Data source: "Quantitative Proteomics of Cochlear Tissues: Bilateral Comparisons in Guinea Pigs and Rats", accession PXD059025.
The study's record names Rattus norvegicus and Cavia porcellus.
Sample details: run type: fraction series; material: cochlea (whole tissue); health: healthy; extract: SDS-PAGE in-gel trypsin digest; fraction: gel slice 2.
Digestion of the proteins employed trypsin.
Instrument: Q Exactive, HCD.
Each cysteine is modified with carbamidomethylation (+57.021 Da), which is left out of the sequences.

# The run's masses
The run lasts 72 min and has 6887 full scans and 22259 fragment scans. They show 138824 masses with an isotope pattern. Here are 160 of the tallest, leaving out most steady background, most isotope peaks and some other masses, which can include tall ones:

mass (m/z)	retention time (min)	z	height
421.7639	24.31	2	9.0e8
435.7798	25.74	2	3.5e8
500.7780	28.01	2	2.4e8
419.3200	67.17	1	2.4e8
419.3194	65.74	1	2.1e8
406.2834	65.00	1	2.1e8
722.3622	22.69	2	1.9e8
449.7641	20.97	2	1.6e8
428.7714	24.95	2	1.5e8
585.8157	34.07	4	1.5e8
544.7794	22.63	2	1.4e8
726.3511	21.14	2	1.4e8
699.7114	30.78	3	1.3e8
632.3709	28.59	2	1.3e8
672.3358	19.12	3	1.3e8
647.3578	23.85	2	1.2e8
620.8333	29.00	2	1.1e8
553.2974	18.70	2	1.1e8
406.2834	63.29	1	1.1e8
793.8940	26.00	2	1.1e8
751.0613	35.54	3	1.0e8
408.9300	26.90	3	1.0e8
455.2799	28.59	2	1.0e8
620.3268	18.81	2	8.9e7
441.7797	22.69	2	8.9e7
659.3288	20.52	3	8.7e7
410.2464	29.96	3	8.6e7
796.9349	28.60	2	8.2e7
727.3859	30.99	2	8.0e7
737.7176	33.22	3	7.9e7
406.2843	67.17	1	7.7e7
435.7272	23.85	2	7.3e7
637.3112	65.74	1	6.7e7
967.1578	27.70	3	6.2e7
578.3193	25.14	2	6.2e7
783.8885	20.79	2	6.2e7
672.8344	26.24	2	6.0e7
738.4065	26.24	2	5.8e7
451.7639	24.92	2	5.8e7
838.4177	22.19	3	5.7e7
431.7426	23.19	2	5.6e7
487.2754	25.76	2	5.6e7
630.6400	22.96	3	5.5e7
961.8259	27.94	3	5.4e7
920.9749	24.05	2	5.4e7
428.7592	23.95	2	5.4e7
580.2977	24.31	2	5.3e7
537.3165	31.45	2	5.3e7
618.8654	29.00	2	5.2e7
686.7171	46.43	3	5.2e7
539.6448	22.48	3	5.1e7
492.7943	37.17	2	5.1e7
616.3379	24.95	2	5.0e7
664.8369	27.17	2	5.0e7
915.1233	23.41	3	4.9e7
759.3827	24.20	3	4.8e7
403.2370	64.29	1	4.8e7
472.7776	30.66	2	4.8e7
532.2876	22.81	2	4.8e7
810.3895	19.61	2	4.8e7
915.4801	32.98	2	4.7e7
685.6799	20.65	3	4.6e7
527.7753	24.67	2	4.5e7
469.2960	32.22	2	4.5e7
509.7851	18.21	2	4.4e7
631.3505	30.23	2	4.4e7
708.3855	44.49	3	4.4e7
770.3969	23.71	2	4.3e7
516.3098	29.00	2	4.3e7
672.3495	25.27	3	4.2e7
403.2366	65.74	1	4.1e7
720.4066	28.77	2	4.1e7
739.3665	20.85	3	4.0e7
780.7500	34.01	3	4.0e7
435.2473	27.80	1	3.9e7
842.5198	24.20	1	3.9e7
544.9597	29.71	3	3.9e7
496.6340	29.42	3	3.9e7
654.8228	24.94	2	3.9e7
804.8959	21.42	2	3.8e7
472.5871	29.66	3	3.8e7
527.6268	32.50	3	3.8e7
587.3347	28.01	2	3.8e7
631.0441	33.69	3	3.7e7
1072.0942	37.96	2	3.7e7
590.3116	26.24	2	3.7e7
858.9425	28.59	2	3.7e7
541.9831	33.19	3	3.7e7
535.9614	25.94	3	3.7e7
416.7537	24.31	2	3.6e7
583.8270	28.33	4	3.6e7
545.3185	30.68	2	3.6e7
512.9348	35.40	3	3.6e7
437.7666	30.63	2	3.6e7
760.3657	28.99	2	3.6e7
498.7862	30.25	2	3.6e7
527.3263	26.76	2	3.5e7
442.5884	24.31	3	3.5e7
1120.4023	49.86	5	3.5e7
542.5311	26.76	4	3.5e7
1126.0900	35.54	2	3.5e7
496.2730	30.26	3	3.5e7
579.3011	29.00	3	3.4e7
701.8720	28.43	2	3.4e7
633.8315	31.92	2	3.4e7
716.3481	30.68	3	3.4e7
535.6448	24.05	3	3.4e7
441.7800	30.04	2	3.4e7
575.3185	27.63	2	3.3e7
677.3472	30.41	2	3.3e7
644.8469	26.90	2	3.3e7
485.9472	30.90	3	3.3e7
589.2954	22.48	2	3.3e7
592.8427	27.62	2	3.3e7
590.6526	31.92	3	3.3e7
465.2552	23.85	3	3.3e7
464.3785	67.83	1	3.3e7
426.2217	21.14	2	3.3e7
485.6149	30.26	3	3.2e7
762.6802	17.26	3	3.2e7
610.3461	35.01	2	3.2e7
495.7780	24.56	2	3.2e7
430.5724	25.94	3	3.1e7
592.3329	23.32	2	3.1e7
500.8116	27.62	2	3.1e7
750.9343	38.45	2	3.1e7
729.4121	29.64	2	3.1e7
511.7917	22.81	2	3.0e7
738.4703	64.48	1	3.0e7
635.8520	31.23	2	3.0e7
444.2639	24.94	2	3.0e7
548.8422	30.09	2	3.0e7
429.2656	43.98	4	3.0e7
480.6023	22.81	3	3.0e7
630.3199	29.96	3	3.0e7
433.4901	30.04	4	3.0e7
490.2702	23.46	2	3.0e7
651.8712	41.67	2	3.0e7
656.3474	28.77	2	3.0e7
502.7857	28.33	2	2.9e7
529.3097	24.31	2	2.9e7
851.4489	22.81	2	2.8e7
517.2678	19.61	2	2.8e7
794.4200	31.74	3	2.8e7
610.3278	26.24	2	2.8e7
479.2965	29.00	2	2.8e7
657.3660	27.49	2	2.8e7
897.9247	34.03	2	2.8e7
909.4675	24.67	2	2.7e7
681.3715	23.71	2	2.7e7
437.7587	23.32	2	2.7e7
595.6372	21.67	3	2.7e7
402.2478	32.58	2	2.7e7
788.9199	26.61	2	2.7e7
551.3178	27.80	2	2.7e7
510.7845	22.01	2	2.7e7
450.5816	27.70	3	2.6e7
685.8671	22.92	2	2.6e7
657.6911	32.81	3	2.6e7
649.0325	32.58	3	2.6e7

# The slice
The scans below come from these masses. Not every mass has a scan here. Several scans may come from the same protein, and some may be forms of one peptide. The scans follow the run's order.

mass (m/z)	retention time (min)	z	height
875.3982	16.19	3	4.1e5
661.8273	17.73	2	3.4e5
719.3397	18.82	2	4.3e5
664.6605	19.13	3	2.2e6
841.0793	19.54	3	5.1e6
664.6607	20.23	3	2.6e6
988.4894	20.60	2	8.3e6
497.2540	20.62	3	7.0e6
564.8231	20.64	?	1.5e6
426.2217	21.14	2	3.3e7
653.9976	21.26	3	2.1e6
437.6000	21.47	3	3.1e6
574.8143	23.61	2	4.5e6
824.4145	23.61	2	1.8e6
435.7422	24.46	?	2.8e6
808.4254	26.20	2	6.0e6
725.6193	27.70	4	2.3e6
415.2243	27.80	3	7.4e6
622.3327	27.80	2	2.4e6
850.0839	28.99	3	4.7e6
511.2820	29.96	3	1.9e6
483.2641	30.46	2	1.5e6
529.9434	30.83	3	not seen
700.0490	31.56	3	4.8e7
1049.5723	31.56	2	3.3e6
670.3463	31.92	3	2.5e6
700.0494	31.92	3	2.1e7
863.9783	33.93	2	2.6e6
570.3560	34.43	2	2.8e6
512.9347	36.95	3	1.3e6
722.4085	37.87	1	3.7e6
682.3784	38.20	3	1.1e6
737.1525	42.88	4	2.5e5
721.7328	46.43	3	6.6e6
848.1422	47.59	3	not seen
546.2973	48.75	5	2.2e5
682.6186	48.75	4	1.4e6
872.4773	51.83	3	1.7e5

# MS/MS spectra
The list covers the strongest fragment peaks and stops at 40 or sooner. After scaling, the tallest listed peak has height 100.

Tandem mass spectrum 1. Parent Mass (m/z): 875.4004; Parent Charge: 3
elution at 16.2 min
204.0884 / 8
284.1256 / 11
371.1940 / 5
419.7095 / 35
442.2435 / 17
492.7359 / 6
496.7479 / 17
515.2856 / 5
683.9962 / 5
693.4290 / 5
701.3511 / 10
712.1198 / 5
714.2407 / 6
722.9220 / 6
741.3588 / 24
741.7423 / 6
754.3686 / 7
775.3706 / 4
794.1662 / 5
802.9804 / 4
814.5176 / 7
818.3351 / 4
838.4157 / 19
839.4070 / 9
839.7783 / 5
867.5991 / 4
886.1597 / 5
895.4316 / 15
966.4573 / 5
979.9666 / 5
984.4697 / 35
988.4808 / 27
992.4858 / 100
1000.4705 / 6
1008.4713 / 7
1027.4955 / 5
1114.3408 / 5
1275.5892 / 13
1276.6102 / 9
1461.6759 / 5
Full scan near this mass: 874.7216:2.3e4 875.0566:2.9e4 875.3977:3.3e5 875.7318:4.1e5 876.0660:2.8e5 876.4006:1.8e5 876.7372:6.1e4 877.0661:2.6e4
Rank 1: unknown

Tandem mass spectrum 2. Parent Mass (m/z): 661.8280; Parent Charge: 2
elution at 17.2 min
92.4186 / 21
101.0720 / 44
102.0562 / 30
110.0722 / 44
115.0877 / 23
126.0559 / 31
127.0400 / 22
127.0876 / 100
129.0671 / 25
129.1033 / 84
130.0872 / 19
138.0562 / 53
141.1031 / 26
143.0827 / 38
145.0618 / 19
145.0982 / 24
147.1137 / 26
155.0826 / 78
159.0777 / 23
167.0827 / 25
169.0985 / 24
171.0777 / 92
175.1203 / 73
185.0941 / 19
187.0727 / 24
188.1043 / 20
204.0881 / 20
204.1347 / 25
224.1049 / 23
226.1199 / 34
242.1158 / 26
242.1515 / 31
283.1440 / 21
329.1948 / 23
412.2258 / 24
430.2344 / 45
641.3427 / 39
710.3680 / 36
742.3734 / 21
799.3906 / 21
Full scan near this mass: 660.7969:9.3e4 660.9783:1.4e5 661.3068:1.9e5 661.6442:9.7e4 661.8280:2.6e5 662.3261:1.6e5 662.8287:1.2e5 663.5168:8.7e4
Rank 1: GPSGPQGPSGAP[Oxidation]GP[Oxidation]K
Confidence: low, 40%
Ions assigned: y1 147.1137, y4 430.2344, y8 742.3734, y9 799.3906, b2 155.0826, b3 242.1158, y1-H2O 129.1033, y1-NH3 130.0872, y2-H2O 242.1515, b3-H2O 224.1049, a2 127.0876, GPQ internal 283.1440, immonium Q 101.0720

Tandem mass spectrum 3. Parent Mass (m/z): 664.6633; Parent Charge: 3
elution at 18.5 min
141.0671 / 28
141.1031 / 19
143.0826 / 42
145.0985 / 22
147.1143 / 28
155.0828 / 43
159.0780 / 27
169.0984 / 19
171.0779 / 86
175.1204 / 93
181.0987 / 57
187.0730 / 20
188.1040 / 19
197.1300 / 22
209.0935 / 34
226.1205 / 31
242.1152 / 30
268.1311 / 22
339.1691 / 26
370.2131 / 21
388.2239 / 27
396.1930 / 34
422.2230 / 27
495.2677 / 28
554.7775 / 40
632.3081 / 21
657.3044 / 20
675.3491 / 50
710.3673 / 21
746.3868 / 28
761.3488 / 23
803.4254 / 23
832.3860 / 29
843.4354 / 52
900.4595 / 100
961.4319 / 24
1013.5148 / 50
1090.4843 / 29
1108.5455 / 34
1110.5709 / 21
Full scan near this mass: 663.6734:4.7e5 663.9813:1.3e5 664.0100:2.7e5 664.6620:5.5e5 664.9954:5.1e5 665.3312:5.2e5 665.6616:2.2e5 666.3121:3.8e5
Rank 1: GEP[Oxidation]GP[Oxidation]AGVQGPP[Oxidation]GPAGEEGKR
Confidence: very low, 30%
Other candidates: GEP[Oxidation]GPAGVQGP[Oxidation]P[Oxidation]GPAGEEGKR (very low, 5%)
These differ only in where the modification sits.
Ions assigned for the first candidate: y1 175.1204, y6 675.3491, y7 746.3868, y8 843.4354, y8^2 422.2230, y9 900.4595, y10 1013.5148, y11 1110.5709, b2 187.0730, a2 159.0780, GPA internal 226.1205, GP[Oxidation]A internal 242.1152, GPP[Oxidation] internal 268.1311, P[Oxidation]GPA internal 339.1691, QGPP[Oxidation] internal 396.1930

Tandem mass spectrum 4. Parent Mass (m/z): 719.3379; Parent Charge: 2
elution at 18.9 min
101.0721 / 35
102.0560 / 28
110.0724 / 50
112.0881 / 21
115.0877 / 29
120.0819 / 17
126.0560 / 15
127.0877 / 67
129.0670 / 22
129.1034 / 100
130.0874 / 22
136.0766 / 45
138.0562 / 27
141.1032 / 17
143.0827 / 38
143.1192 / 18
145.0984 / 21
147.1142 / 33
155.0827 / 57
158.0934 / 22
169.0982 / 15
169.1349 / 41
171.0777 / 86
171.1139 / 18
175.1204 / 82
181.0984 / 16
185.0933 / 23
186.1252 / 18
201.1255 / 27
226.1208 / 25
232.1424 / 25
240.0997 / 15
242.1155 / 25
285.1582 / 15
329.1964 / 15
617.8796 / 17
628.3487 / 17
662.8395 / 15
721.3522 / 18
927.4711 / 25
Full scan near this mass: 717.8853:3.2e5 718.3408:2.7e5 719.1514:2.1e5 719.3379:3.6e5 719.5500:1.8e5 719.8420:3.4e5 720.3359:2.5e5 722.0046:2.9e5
Rank 1: KGCHPDDIENPR
Confidence: fairly high, 90%
Ions assigned: y1 175.1204, y5 628.3487, b2 186.1252, y1-NH3 158.0934, b2-NH3 169.0982, immonium E 102.0560, immonium H 110.0724, immonium R-NH3 112.0881

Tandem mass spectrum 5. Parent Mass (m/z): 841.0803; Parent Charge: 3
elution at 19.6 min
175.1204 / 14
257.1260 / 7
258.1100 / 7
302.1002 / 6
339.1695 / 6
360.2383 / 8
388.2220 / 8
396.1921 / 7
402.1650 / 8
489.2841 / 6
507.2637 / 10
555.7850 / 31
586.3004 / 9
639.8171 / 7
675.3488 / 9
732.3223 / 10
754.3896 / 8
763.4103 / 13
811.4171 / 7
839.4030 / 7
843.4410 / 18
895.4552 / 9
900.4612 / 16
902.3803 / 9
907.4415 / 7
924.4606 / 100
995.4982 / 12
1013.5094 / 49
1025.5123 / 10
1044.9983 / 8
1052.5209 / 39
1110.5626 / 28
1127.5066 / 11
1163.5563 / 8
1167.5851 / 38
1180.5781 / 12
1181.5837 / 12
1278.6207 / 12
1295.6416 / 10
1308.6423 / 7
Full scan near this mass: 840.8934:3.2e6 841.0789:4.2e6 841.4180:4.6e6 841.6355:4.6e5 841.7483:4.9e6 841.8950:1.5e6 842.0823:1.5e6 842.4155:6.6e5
Rank 1: no peptide assigned

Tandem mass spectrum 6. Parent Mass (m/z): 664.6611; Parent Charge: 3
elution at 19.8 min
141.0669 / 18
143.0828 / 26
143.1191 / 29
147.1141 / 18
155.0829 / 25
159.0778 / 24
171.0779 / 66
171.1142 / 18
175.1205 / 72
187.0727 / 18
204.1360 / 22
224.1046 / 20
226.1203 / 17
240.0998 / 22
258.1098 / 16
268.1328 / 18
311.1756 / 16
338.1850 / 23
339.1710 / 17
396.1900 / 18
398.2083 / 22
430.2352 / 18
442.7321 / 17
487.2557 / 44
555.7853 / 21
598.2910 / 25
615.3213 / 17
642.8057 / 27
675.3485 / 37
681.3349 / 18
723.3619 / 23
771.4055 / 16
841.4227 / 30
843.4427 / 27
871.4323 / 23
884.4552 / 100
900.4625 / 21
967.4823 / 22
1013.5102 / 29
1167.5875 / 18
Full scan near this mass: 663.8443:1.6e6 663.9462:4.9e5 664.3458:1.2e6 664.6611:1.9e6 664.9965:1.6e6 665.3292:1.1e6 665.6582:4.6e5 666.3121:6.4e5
Rank 1: GEP[Oxidation]GP[Oxidation]AGVQGPP[Oxidation]GPAGEEGKR
Confidence: very low, 35%
Ions assigned: y1 175.1205, y6 675.3485, y8 843.4427, y9 900.4625, y10 1013.5102, y11^2 555.7853, y12 1167.5875, b2 187.0727, a2 159.0778, GPA internal 226.1203, AGE-H2O internal 240.0998, AGE internal 258.1098, GPP[Oxidation] internal 268.1328, P[Oxidation]GPA internal 339.1710, QGPP[Oxidation] internal 396.1900

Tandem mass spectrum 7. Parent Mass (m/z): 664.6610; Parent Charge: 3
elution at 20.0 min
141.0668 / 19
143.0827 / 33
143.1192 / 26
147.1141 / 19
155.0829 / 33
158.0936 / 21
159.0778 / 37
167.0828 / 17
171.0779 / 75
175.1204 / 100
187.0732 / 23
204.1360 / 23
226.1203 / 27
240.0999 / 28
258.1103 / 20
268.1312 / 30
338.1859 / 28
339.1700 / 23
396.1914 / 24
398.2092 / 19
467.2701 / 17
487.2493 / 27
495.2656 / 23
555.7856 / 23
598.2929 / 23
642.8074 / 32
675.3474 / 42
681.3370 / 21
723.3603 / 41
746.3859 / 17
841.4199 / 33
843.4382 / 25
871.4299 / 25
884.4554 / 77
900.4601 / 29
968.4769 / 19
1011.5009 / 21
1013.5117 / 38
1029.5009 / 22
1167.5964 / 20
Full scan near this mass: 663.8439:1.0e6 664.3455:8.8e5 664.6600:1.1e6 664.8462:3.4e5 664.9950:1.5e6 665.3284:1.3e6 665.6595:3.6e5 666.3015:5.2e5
Rank 1: GEP[Oxidation]GP[Oxidation]AGVQGPP[Oxidation]GPAGEEGKR
Confidence: low, 40%
Ions assigned: y1 175.1204, y6 675.3474, y7 746.3859, y8 843.4382, y9 900.4601, y10 1013.5117, y11^2 555.7856, y12 1167.5964, b2 187.0732, y1-NH3 158.0936, a2 159.0778, GPA internal 226.1203, AGE-H2O internal 240.0999, AGE internal 258.1103, GPP[Oxidation] internal 268.1312, P[Oxidation]GPA internal 339.1700, QGPP[Oxidation] internal 396.1914

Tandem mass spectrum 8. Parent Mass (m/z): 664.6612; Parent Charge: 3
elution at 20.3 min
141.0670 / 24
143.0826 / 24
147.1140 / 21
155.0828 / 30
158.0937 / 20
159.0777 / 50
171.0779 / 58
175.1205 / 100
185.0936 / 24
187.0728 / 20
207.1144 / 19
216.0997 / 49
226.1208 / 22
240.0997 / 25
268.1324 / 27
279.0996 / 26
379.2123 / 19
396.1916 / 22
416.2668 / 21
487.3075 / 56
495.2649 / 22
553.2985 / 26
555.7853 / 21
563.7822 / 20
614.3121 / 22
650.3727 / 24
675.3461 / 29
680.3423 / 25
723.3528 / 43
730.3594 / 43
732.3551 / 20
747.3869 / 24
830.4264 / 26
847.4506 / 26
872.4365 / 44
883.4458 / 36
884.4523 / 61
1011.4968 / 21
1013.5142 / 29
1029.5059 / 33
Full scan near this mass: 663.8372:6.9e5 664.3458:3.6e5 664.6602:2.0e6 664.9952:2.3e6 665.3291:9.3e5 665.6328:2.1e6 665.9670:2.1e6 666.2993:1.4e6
Rank 1: GEP[Oxidation]GPAGVQGPP[Oxidation]GP[Oxidation]AGEEGKR
Confidence: very low, 20%
Other candidates: GEP[Oxidation]GPAGVQGP[Oxidation]P[Oxidation]GPAGEEGKR (very low, 10%); GEP[Oxidation]GP[Oxidation]AGVQGPP[Oxidation]GPAGEEGKR (very low, 10%)
These differ only in where the modification sits.
Ions assigned for the first candidate: y1 175.1205, y6 675.3461, y10 1029.5059, y11^2 563.7822, b2 187.0728, y1-NH3 158.0937, y10-H2O 1011.4968, a2 159.0777, GPA internal 226.1208, P[Oxidation]GP internal 268.1324, QGPP[Oxidation] internal 396.1916

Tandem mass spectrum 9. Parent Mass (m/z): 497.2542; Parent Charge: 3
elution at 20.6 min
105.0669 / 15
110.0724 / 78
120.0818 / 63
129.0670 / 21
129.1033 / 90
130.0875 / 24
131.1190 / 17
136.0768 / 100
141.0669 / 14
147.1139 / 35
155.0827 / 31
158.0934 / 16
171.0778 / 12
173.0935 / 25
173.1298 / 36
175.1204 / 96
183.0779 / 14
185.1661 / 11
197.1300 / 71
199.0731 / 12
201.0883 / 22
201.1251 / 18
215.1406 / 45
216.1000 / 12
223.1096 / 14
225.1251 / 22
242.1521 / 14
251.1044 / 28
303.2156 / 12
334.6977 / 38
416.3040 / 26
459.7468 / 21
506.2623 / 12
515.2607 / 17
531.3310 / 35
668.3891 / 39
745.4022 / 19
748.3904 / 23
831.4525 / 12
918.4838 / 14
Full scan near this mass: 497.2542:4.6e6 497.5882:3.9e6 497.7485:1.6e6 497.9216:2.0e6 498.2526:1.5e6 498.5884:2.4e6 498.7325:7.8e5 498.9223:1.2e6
Rank 1: ELEAESYHDIKR
Confidence: high, 99%
Ions assigned: y1 175.1204, y2 303.2156, y3 416.3040, y4 531.3310, y5 668.3891, y5^2 334.6977, y6 831.4525, y7 918.4838, y7^2 459.7468, y1-NH3 158.0934, y8-H2O^2 515.2607, b2-H2O 225.1251, a2 215.1406, EA-CO internal 173.0935, EA-H2O internal 183.0779, EA internal 201.0883, SY-CO internal 223.1096, SY internal 251.1044, immonium H 110.0724, immonium Y 136.0768

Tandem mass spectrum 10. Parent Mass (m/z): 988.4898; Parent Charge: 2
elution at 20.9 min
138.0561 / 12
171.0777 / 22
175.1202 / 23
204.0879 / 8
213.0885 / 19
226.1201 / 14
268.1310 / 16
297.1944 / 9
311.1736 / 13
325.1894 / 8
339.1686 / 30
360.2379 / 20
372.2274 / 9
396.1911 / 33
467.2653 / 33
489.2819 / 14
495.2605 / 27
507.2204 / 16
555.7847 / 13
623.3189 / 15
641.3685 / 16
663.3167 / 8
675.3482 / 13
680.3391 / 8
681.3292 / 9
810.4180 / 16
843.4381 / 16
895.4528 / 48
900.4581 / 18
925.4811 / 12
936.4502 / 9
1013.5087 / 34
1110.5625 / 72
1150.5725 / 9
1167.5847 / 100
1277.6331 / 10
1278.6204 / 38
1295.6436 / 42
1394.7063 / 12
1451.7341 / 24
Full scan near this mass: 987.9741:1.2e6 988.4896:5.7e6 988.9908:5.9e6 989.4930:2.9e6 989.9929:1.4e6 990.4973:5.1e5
Rank 1: GEP[Oxidation]GPAGVQGPP[Oxidation]GPAGEEGKR
Confidence: medium, 70%
Ions assigned: y1 175.1202, y3 360.2379, y4 489.2819, y6 675.3482, y8 843.4381, y9 900.4581, y10 1013.5087, y11 1110.5625, y11^2 555.7847, y12 1167.5847, y13 1295.6436, y14 1394.7063, y15 1451.7341, y17^2 810.4180, y19^2 895.4528, b8 681.3292, y13-H2O 1277.6331, y13-NH3 1278.6204, b6-H2O 507.2204, b8-H2O 663.3167, P[Oxidation]G internal 171.0777, GPA internal 226.1201, P[Oxidation]GP internal 268.1310, PAGV internal 325.1894, P[Oxidation]GPA internal 339.1686, QGPP[Oxidation] internal 396.1911, P[Oxidation]GPAGV internal 495.2605

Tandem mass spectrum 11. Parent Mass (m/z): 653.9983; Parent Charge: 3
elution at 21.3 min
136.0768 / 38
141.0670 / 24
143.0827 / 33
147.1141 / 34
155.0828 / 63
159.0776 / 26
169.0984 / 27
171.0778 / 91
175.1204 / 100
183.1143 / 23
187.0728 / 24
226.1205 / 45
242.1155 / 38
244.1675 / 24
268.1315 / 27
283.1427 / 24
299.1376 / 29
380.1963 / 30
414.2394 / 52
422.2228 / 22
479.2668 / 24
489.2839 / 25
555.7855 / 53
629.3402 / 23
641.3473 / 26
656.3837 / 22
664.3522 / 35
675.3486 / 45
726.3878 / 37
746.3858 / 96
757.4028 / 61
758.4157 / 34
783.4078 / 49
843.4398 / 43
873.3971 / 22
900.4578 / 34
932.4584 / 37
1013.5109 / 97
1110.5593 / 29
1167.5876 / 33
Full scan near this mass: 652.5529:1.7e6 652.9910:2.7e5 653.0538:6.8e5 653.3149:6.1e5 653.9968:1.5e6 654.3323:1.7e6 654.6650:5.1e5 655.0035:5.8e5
Rank 1: GEPGPAGVQGPP[Oxidation]GPAGEEGKR
Confidence: fairly high, 90%
Ions assigned: y1 175.1204, y4 489.2839, y6 675.3486, y7 746.3858, y8 843.4398, y8^2 422.2228, y9 900.4578, y10 1013.5109, y11 1110.5593, y11^2 555.7855, y12 1167.5876, b2 187.0728, a2 159.0776, GPA internal 226.1205, GPP[Oxidation] internal 268.1315, QGP internal 283.1427, PGPAG internal 380.1963, PGPAGV internal 479.2668

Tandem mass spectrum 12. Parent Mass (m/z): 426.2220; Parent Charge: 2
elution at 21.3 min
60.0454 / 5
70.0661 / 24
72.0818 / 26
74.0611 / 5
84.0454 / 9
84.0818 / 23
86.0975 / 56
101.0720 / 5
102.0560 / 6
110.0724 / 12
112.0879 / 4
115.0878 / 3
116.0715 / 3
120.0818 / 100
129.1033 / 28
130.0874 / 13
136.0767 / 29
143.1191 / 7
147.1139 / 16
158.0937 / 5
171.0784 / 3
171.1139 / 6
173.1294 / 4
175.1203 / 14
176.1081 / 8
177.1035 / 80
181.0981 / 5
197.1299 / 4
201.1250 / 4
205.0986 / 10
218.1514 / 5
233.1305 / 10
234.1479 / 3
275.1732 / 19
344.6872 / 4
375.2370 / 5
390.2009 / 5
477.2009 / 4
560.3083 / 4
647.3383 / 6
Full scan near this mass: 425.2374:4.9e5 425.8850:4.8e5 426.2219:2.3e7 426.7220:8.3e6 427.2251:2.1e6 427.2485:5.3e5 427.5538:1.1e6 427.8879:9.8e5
Rank 1: GFSGLDGAK
Confidence: high, 99%
Ions assigned: y1 147.1139, y2 218.1514, y3 275.1732, y4 390.2009, y6 560.3083, y7 647.3383, b2 205.0986, y1-H2O 129.1033, y1-NH3 130.0874, y2-NH3 201.1250, a2 177.1035, GL-CO internal 143.1191, GL internal 171.1139, immonium S 60.0454, immonium K-NH3 84.0818, immonium L/I 86.0975, immonium F 120.0818

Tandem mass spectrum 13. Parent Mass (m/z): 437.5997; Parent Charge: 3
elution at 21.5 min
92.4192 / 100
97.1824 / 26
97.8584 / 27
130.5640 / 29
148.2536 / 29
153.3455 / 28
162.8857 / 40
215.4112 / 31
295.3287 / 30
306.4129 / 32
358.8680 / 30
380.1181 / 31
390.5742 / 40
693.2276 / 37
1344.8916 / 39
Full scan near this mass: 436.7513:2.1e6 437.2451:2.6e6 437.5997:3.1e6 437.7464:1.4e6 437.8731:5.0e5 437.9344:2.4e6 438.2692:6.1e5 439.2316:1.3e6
Rank 1: ATSRSLGRPPLR
Confidence: low, 60%
Ions assigned: no ion series assigned

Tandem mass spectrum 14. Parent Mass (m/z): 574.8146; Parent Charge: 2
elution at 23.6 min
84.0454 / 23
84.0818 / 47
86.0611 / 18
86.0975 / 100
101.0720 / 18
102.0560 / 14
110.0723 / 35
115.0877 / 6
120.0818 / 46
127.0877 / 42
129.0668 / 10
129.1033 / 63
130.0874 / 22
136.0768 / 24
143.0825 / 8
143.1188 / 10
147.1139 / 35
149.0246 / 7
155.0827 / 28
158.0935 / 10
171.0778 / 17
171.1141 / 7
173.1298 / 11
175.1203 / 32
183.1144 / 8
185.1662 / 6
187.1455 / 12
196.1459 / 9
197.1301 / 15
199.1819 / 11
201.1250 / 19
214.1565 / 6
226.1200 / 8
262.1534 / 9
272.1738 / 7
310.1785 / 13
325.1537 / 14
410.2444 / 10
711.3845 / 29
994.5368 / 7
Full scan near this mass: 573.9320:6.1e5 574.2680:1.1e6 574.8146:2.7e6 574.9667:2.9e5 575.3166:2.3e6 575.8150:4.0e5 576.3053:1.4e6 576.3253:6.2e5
Rank 1: GPP[Oxidation]GIP[Oxidation]GPP[Oxidation]GVR
Confidence: very low, 35%
Ions assigned: y1 175.1203, y7 711.3845, y10 994.5368, b2 155.0827, b4 325.1537, y1-NH3 158.0935, a2 127.0877, immonium L/I 86.0975

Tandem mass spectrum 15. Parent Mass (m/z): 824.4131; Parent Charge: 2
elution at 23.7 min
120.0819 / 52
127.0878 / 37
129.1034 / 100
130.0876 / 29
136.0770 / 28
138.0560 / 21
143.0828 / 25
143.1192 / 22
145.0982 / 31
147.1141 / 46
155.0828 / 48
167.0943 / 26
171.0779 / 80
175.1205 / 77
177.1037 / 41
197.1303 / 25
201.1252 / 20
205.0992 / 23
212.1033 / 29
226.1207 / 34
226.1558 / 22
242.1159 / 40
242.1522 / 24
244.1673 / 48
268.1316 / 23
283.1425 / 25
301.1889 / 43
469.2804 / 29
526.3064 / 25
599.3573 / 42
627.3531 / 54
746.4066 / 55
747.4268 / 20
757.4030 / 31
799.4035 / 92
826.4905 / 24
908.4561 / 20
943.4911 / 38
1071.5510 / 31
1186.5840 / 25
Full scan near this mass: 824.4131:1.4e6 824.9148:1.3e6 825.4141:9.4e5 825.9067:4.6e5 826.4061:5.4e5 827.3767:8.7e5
Rank 1: unassigned

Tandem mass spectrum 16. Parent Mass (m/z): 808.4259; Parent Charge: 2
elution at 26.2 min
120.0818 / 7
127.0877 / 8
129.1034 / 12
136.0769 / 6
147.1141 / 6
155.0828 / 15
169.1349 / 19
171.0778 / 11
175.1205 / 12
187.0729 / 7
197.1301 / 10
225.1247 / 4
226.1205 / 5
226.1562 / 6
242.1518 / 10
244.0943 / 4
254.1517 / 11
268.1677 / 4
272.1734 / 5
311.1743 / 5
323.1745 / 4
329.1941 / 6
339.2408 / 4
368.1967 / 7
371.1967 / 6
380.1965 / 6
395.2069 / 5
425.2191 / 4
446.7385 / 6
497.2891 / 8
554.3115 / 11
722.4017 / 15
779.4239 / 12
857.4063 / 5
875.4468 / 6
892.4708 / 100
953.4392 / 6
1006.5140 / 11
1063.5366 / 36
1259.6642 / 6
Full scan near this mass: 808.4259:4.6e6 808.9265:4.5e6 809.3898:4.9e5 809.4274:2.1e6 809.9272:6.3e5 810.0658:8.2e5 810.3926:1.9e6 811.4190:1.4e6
Rank 1: GEIGPVGNPGPSGPAGPR
Confidence: high, 99%
Ions assigned: y1 175.1205, y2 272.1734, y3 329.1941, y5 497.2891, y6 554.3115, y10 892.4708, y10^2 446.7385, y11 1006.5140, y12 1063.5366, y14 1259.6642, b2 187.0729, y10-NH3 875.4468, GP-CO internal 127.0877, GP internal 155.0828, PV-CO internal 169.1349, PV internal 197.1301, GPA internal 226.1205, GPV internal 254.1517, IGP internal 268.1677, GPVG internal 311.1743, PAGP internal 323.1745, PVGN internal 368.1967

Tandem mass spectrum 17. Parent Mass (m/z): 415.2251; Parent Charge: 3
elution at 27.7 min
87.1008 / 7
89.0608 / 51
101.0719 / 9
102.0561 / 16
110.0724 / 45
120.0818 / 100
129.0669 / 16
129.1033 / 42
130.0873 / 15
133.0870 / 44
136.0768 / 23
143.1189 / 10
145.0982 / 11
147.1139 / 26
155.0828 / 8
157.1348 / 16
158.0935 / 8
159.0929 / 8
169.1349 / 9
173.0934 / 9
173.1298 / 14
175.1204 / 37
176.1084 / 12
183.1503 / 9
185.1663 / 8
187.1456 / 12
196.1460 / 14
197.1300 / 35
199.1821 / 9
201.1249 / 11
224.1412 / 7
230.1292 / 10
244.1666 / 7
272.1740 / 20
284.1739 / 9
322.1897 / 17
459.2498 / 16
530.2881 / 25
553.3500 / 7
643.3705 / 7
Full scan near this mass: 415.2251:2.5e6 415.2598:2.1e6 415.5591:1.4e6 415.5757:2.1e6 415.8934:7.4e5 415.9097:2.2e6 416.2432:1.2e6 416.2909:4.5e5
Rank 1: QIEETLAHFR
Confidence: high, 99%
Ions assigned: y1 175.1204, y2 322.1897, y3 459.2498, y3^2 230.1292, y4 530.2881, y5 643.3705, y1-NH3 158.0935, b2-H2O 224.1412, a1 101.0719, immonium E 102.0561, immonium H 110.0724, immonium F 120.0818

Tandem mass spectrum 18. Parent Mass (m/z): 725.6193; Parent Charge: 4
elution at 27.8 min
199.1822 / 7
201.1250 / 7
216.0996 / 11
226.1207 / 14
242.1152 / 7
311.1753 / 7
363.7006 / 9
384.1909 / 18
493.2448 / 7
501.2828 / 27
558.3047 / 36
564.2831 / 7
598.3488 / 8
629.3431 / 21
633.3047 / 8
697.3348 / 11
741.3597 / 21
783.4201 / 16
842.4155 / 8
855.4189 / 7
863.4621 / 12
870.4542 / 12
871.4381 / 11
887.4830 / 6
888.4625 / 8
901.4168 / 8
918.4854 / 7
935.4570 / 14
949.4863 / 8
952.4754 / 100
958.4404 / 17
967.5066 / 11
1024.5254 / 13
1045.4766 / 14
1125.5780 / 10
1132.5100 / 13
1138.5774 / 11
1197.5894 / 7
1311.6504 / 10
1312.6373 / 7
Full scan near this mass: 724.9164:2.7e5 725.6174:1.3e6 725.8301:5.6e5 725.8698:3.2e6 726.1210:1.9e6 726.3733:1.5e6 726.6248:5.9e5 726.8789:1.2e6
Rank 1: GLTGPIGPP[Oxidation]GP[Oxidation]AGAP[Oxidation]GDKGETGPSGPAGPTGAR
Confidence: very low, 20%
Other candidates: GLTGPIGP[Oxidation]P[Oxidation]GPAGAP[Oxidation]GDKGETGPSGPAGPTGAR (very low, 10%); GLTGP[Oxidation]IGPP[Oxidation]GPAGAP[Oxidation]GDKGETGPSGPAGPTGAR (very low, 5%)
These differ only in where the modification sits.
Ions assigned for the first candidate: y5 501.2828, y6 558.3047, y7 629.3431, y8^2 363.7006, y9 783.4201, y10 870.4542, y11 967.5066, y12 1024.5254, y13 1125.5780, y15 1311.6504, y11-H2O 949.4863, b4-H2O 311.1753, GPA internal 226.1207, GP[Oxidation]A internal 242.1152

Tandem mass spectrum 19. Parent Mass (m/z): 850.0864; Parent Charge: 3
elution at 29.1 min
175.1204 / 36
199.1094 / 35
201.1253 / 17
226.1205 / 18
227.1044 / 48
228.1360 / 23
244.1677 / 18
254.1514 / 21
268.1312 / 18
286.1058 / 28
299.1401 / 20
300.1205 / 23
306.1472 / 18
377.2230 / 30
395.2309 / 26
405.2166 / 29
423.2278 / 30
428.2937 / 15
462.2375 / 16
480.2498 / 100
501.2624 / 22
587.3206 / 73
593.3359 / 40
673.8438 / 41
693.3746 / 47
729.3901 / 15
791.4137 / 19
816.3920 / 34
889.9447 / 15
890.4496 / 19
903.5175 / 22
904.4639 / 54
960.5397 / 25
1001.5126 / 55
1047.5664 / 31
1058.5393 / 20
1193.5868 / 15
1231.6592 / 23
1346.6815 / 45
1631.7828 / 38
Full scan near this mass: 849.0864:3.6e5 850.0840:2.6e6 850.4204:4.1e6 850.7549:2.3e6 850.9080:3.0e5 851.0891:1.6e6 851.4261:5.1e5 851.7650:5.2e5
Rank 1: GNDGAVGAAGPP[Oxidation]GPTGPTGPP[Oxidation]GFP[Oxidation]GAAGAK
Confidence: very low, 30%
Ions assigned: y7 587.3206, y9 791.4137, y10 904.4639, y11 1001.5126, y11^2 501.2624, y12 1058.5393, y20^2 889.9447, y2-NH3 201.1253, AGP internal 226.1205, GAV internal 228.1360, GPP[Oxidation] internal 268.1312, y20^2 13C 890.4496

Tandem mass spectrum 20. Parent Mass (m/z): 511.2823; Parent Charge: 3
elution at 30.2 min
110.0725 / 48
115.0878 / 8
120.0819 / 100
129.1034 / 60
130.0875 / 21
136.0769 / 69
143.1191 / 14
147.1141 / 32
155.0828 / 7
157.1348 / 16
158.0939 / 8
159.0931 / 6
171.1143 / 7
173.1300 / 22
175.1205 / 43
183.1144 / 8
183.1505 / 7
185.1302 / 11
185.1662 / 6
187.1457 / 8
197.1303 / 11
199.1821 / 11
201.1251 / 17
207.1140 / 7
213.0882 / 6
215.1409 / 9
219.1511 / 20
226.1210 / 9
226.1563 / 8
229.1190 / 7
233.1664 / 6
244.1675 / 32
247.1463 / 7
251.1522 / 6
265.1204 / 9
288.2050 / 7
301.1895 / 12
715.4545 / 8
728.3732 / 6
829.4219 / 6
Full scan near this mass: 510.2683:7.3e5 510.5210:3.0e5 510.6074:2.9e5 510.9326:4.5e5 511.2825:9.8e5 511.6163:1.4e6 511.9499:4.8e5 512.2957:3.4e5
Rank 1: YEALLLTHESSIR
Confidence: medium, 70%
Other candidates: VADEISFRLQEPK (very low, 5%)
Different peptides fit this precursor.
Ions assigned for the first candidate: y1 175.1205, y2 288.2050, y6 728.3732, y7 829.4219, y1-NH3 158.0939, a2 265.1204, immonium H 110.0725, immonium Y 136.0769

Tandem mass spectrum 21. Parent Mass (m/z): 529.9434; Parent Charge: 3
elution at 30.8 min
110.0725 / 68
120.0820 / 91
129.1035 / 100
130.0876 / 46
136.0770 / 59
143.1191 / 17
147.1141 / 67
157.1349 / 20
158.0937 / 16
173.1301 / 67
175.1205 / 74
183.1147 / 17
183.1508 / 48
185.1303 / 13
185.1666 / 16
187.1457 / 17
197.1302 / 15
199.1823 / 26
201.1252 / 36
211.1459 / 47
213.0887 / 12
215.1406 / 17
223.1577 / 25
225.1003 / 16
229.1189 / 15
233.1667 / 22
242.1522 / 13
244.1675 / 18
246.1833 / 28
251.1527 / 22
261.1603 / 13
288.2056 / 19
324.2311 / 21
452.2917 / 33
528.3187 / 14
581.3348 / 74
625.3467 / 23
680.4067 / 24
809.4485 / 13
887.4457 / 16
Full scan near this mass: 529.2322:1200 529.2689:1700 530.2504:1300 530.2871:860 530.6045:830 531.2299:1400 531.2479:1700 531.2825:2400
Rank 1: TVYSHLFDHVVDR
Confidence: fairly high, 90%
Ions assigned: y1 175.1205, y5 625.3467, y7 887.4457, b2 201.1252, y1-NH3 158.0937, b2-H2O 183.1147, a2 173.1301, immonium H 110.0725, immonium F 120.0820, immonium Y 136.0770

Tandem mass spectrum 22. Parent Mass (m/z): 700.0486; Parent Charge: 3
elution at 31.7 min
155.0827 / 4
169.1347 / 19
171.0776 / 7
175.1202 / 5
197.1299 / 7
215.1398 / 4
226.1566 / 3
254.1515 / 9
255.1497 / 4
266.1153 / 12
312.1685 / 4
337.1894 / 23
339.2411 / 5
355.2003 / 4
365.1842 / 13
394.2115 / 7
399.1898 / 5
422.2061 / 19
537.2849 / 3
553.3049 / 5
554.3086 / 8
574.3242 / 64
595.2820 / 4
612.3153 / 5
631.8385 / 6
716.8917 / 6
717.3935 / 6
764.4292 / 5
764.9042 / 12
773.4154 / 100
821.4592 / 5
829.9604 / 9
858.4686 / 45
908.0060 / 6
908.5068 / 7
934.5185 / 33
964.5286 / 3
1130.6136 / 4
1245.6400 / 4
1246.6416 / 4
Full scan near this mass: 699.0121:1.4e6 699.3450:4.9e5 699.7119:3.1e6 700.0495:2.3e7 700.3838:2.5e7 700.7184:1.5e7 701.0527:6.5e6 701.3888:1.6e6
Rank 1: EGPMGLPGIDGRPGPIGPAGPR
Confidence: fairly high, 90%
Ions assigned: y1 175.1202, y6 554.3086, y8 764.4292, y9 821.4592, y13 1246.6416, y19^2 908.0060, y2-NH3 255.1497, y3-NH3 312.1685, y6-NH3 537.2849, b3-H2O 266.1153, y19^2 13C 908.5068

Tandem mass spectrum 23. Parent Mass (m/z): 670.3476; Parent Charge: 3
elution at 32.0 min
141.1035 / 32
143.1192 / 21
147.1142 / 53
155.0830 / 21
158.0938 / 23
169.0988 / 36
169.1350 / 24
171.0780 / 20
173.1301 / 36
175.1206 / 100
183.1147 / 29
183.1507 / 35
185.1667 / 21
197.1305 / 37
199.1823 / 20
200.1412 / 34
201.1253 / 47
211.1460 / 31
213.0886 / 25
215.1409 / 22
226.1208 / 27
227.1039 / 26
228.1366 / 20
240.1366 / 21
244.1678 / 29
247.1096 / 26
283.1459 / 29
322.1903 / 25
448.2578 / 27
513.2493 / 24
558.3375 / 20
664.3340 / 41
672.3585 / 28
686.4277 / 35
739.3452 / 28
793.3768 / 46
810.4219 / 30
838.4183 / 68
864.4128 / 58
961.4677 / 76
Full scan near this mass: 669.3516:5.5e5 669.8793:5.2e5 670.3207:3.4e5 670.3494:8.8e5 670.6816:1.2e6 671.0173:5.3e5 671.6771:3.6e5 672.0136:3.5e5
Rank 1: LFDHPEVPIPAESESVSR
Confidence: high, 99%
Ions assigned: y1 175.1206, y4 448.2578, y6 664.3340, y7 793.3768, y8 864.4128, y9 961.4677, b4 513.2493, b6 739.3452, b7 838.4183, y1-NH3 158.0938, a7 810.4219

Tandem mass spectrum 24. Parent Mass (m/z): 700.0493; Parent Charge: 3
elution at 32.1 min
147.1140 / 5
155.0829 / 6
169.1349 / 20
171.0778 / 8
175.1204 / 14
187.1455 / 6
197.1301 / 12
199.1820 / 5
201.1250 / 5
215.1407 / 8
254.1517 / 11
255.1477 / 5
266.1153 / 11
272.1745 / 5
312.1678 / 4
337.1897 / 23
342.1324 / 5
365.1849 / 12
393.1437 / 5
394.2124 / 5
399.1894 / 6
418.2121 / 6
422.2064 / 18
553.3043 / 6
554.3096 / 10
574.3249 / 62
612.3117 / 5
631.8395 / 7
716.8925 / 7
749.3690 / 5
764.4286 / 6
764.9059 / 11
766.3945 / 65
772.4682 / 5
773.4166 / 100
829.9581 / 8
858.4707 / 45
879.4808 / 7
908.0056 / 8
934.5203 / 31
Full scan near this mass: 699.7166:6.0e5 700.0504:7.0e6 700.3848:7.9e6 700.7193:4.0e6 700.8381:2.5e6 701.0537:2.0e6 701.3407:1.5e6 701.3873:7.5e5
Rank 1: EGPMGLPGIDGRPGPIGPAGPR
Confidence: low, 60%
Ions assigned: y1 175.1204, y2 272.1745, y6 554.3096, y2-NH3 255.1477, y3-NH3 312.1678, b3-H2O 266.1153

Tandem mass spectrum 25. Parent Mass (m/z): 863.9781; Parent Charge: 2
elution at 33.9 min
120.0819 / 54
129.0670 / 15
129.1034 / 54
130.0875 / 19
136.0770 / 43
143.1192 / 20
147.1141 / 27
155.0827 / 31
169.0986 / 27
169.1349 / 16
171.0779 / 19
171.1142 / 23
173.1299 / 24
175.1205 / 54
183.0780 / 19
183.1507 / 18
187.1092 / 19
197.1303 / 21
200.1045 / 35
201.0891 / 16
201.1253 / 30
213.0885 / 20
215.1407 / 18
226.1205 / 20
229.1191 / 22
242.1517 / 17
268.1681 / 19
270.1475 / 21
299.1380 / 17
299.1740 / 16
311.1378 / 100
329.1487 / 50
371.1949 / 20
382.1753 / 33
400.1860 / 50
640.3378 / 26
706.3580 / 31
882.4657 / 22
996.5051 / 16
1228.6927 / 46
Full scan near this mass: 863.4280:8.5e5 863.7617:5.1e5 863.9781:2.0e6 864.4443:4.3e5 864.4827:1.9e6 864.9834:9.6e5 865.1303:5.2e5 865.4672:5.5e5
Rank 1: EAQAVPATLQELEVTK
Confidence: fairly high, 90%
Ions assigned: y1 147.1141, y11 1228.6927, b2 201.0891, b3 329.1487, b4 400.1860, y1-H2O 129.1034, y1-NH3 130.0875, b2-H2O 183.0780, b3-H2O 311.1378, b4-H2O 382.1753, AVP internal 268.1681, PAT internal 270.1475, QAV internal 299.1740, LQE internal 371.1949, PATLQE internal 640.3378

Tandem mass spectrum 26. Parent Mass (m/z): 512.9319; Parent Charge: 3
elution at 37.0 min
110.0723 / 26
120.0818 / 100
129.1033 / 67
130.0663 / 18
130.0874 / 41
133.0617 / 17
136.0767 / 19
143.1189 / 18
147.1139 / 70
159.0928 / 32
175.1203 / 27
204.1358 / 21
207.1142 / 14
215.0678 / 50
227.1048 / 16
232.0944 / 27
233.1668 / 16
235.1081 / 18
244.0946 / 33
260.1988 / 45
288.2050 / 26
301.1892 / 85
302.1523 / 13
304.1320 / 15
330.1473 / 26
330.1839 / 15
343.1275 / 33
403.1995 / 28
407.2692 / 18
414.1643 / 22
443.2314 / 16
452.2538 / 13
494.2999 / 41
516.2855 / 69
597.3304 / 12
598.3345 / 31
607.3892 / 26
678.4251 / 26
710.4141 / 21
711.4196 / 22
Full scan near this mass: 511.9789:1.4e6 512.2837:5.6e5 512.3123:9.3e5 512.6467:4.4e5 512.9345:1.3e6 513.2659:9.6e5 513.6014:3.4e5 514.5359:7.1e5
Rank 1: unidentified

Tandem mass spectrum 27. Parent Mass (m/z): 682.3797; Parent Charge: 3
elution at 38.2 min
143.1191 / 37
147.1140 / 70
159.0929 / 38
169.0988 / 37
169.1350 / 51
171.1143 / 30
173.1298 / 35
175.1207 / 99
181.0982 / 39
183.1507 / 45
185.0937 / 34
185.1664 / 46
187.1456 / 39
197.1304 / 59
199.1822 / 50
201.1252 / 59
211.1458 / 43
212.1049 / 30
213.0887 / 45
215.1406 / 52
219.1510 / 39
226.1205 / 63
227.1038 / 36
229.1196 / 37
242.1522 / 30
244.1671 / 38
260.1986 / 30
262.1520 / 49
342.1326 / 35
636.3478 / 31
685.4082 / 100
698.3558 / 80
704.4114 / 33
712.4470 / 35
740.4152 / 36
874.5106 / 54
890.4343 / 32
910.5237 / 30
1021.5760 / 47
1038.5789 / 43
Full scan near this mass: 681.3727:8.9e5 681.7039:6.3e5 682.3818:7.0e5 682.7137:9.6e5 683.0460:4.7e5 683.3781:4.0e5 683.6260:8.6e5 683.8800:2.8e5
Rank 1: none found

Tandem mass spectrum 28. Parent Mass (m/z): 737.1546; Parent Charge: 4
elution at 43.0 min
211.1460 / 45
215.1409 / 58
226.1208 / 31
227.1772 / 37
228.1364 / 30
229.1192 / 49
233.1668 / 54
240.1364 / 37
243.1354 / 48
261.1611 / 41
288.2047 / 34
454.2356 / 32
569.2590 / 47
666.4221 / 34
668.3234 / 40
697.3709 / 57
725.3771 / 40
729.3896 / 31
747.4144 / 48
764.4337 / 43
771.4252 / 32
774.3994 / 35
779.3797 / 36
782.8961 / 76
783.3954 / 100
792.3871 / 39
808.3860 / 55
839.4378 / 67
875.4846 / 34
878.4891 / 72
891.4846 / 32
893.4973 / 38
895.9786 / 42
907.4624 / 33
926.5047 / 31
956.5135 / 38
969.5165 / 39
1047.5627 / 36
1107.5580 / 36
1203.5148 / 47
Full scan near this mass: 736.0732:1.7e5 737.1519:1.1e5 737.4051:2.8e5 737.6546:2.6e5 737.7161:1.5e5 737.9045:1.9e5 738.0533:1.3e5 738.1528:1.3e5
Rank 1: RLSPQDKPIFLPVEDTSFQWVDSLK
Confidence: low, 60%
Ions assigned: y6 747.4144, b6 697.3709, y6-H2O 729.3896

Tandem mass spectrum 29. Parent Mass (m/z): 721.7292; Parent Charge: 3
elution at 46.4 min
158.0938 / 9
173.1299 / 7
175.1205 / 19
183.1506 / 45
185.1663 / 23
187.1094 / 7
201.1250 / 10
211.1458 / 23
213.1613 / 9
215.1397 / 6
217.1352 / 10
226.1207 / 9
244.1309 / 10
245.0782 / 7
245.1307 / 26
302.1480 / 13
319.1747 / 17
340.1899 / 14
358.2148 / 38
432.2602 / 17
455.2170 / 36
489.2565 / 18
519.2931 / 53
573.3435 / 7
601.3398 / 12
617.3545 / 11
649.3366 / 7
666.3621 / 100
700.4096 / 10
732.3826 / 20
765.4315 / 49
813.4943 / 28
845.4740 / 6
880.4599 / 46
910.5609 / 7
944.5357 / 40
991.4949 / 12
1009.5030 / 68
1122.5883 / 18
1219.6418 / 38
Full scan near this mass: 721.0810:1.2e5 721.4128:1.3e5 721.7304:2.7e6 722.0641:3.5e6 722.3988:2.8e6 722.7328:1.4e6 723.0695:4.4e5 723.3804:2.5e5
Rank 1: unidentified

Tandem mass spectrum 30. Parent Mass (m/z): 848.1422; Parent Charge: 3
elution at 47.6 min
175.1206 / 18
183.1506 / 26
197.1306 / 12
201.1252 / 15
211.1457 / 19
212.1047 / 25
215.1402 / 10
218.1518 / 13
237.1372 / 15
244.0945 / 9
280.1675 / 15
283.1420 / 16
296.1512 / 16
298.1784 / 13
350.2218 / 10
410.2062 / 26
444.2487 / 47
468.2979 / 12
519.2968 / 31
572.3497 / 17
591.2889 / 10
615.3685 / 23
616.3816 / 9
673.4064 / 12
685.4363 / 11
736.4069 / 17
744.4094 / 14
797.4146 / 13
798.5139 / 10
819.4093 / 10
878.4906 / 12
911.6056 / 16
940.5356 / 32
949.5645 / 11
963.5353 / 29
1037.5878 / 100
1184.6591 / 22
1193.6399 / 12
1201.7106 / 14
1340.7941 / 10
Rank 1: VHLTGIDINPNALFPPVEFPVPR
Confidence: high, 99%
Ions assigned: y1 175.1206, y4 468.2979, y5 615.3685, y6 744.4094, y8 940.5356, y9 1037.5878, y9^2 519.2968, y10 1184.6591, b2 237.1372, b3 350.2218, b7 736.4069, b9 963.5353, PV internal 197.1306, NP internal 212.1047, LT internal 215.1402, PNA internal 283.1420
Another precursor seems to contribute: ATPLSLCALTAVDQSVLLLKPEAK [z=3] - y2 218.1518, y4 444.2487, y5 572.3497, y6 685.4363, y7 798.5139, y8 911.6056, y12 1340.7941

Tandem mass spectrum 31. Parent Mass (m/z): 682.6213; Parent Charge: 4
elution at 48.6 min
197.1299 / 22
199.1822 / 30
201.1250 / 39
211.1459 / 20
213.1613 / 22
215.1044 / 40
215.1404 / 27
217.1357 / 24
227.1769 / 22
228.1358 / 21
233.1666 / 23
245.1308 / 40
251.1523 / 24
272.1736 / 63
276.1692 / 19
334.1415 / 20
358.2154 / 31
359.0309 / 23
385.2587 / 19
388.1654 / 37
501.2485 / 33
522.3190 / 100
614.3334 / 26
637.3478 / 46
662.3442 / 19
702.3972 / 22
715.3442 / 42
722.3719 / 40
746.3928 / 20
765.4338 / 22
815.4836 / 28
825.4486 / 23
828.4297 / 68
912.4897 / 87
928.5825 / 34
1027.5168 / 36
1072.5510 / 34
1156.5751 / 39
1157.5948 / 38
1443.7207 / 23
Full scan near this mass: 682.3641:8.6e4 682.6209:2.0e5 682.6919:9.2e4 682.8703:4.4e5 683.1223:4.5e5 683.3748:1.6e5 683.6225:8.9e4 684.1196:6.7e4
Rank 1: DVLSYHIPFLVSSIEDFKDHIPR
Confidence: high, 99%
Ions assigned: y2 272.1736, y3 385.2587, y4 522.3190, y5 637.3478, y6 765.4338, y7 912.4897, y8 1027.5168, y9 1156.5751, y12 1443.7207, y12^2 722.3719, b2 215.1044, b6 715.3442, b7 828.4297, b9 1072.5510, LS internal 201.1250, IP internal 211.1459, VL internal 213.1613, PF-CO internal 217.1357, PF internal 245.1308, HI internal 251.1523, IPF internal 358.2154, SYH internal 388.1654, LSYH internal 501.2485

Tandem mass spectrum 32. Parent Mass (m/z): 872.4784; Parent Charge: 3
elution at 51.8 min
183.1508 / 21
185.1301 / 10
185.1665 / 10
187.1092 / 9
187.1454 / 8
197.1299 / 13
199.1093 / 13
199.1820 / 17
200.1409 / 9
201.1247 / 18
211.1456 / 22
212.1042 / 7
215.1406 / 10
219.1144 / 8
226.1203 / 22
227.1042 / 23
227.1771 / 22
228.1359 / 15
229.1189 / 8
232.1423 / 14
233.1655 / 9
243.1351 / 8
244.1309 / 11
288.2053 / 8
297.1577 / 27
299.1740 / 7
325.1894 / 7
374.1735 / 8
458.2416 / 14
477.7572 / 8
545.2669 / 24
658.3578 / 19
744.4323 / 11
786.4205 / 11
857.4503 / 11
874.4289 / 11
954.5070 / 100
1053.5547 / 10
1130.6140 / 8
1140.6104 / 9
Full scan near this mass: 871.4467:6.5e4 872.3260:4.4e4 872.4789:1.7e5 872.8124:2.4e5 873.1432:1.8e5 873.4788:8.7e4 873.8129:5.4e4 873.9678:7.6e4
Rank 1: ILLLDEATSALDTESEAVVQAALDK
Confidence: low, 60%
Ions assigned: y7 744.4323, y11 1130.6140, b2 227.1771, y2-H2O 244.1309, a2 199.1820

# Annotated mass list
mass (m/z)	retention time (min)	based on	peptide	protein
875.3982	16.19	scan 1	unlabelled	-
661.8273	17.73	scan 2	GPSGPQGPSGAP[Oxidation]GP[Oxidation]K (only a guess)	Col1a1, if the peptide is right
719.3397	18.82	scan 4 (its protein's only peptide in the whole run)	KGCHPDDIENPR	ITGB1 (rests on one peptide)
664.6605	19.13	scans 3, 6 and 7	GEP[Oxidation]GP[Oxidation]AGVQGPP[Oxidation]GPAGEEGKR (only a guess)	Col1a1, if the peptide is right
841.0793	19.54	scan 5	unlabelled	-
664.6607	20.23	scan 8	GEP[Oxidation]GPAGVQGPP[Oxidation]GP[Oxidation]AGEEGKR (only a guess)	Col1a1, if the peptide is right
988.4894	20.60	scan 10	GEP[Oxidation]GPAGVQGPP[Oxidation]GPAGEEGKR (uncertain)	Col1a1, if the peptide is right
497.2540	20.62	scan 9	ELEAESYHDIKR	Sptbn1
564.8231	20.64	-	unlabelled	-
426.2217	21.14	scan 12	GFSGLDGAK	Col1a1
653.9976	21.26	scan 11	GEPGPAGVQGPP[Oxidation]GPAGEEGKR	Col1a1
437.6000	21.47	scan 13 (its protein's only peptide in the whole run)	ATSRSLGRPPLR (uncertain)	Cdh15, if the peptide is right (rests on one peptide)
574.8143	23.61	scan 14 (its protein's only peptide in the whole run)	GPP[Oxidation]GIP[Oxidation]GPP[Oxidation]GVR (only a guess)	COL11A2, if the peptide is right (rests on one peptide)
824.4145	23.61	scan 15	unlabelled	-
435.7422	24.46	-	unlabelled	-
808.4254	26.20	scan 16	GEIGPVGNPGPSGPAGPR	COL1A2
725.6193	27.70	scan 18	GLTGPIGPP[Oxidation]GP[Oxidation]AGAP[Oxidation]GDKGETGPSGPAGPTGAR (only a guess)	Col1a1, if the peptide is right
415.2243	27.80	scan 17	QIEETLAHFR	Hk1
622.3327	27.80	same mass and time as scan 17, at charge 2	QIEETLAHFR	Hk1
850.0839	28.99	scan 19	GNDGAVGAAGPP[Oxidation]GPTGPTGPP[Oxidation]GFP[Oxidation]GAAGAK (only a guess)	Col1a1, if the peptide is right
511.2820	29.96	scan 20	YEALLLTHESSIR (uncertain)	Fgg, if the peptide is right
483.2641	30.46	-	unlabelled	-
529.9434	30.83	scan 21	TVYSHLFDHVVDR	Myo6
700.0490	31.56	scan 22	EGPMGLPGIDGRPGPIGPAGPR	COL1A2
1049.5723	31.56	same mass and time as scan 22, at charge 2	EGPMGLPGIDGRPGPIGPAGPR	COL1A2
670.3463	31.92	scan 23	LFDHPEVPIPAESESVSR	Fasn
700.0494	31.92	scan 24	EGPMGLPGIDGRPGPIGPAGPR (uncertain)	COL1A2, if the peptide is right
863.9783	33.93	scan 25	EAQAVPATLQELEVTK	Plec
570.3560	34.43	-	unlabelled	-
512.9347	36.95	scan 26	unlabelled	-
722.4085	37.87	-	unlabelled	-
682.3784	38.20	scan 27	unlabelled	-
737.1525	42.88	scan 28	RLSPQDKPIFLPVEDTSFQWVDSLK (uncertain)	Fasn, if the peptide is right
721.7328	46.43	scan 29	unlabelled	-
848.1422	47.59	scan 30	VHLTGIDINPNALFPPVEFPVPR	Fasn
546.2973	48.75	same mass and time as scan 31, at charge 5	DVLSYHIPFLVSSIEDFKDHIPR	Nckap1
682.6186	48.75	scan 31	DVLSYHIPFLVSSIEDFKDHIPR	Nckap1
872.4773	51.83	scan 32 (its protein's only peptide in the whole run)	ILLLDEATSALDTESEAVVQAALDK (uncertain)	Abcb1, if the peptide is right (rests on one peptide)

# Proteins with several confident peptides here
- Scans 11 and 12: 2 peptides of Collagen alpha-1(I) chain (Col1a1, P02454). These scans cover residues 258-266 and 438-458 of its 1453 residues. Scans 2, 3, 6, 7, 8, 10, 18 and 19 may belong here too.
- Scans 16 and 22: 2 peptides of Collagen type I alpha 2 chain (COL1A2, H0VHD0, Cavia porcellus). These scans cover residues 243-260 and 435-456 of its 1287 residues. Scan 24 may belong here too.
- Scans 23 and 30: 2 peptides of Fatty acid synthase (Fasn, P12785). These scans cover residues 803-825 and 968-985 of its 2505 residues. Scan 28 may belong here too.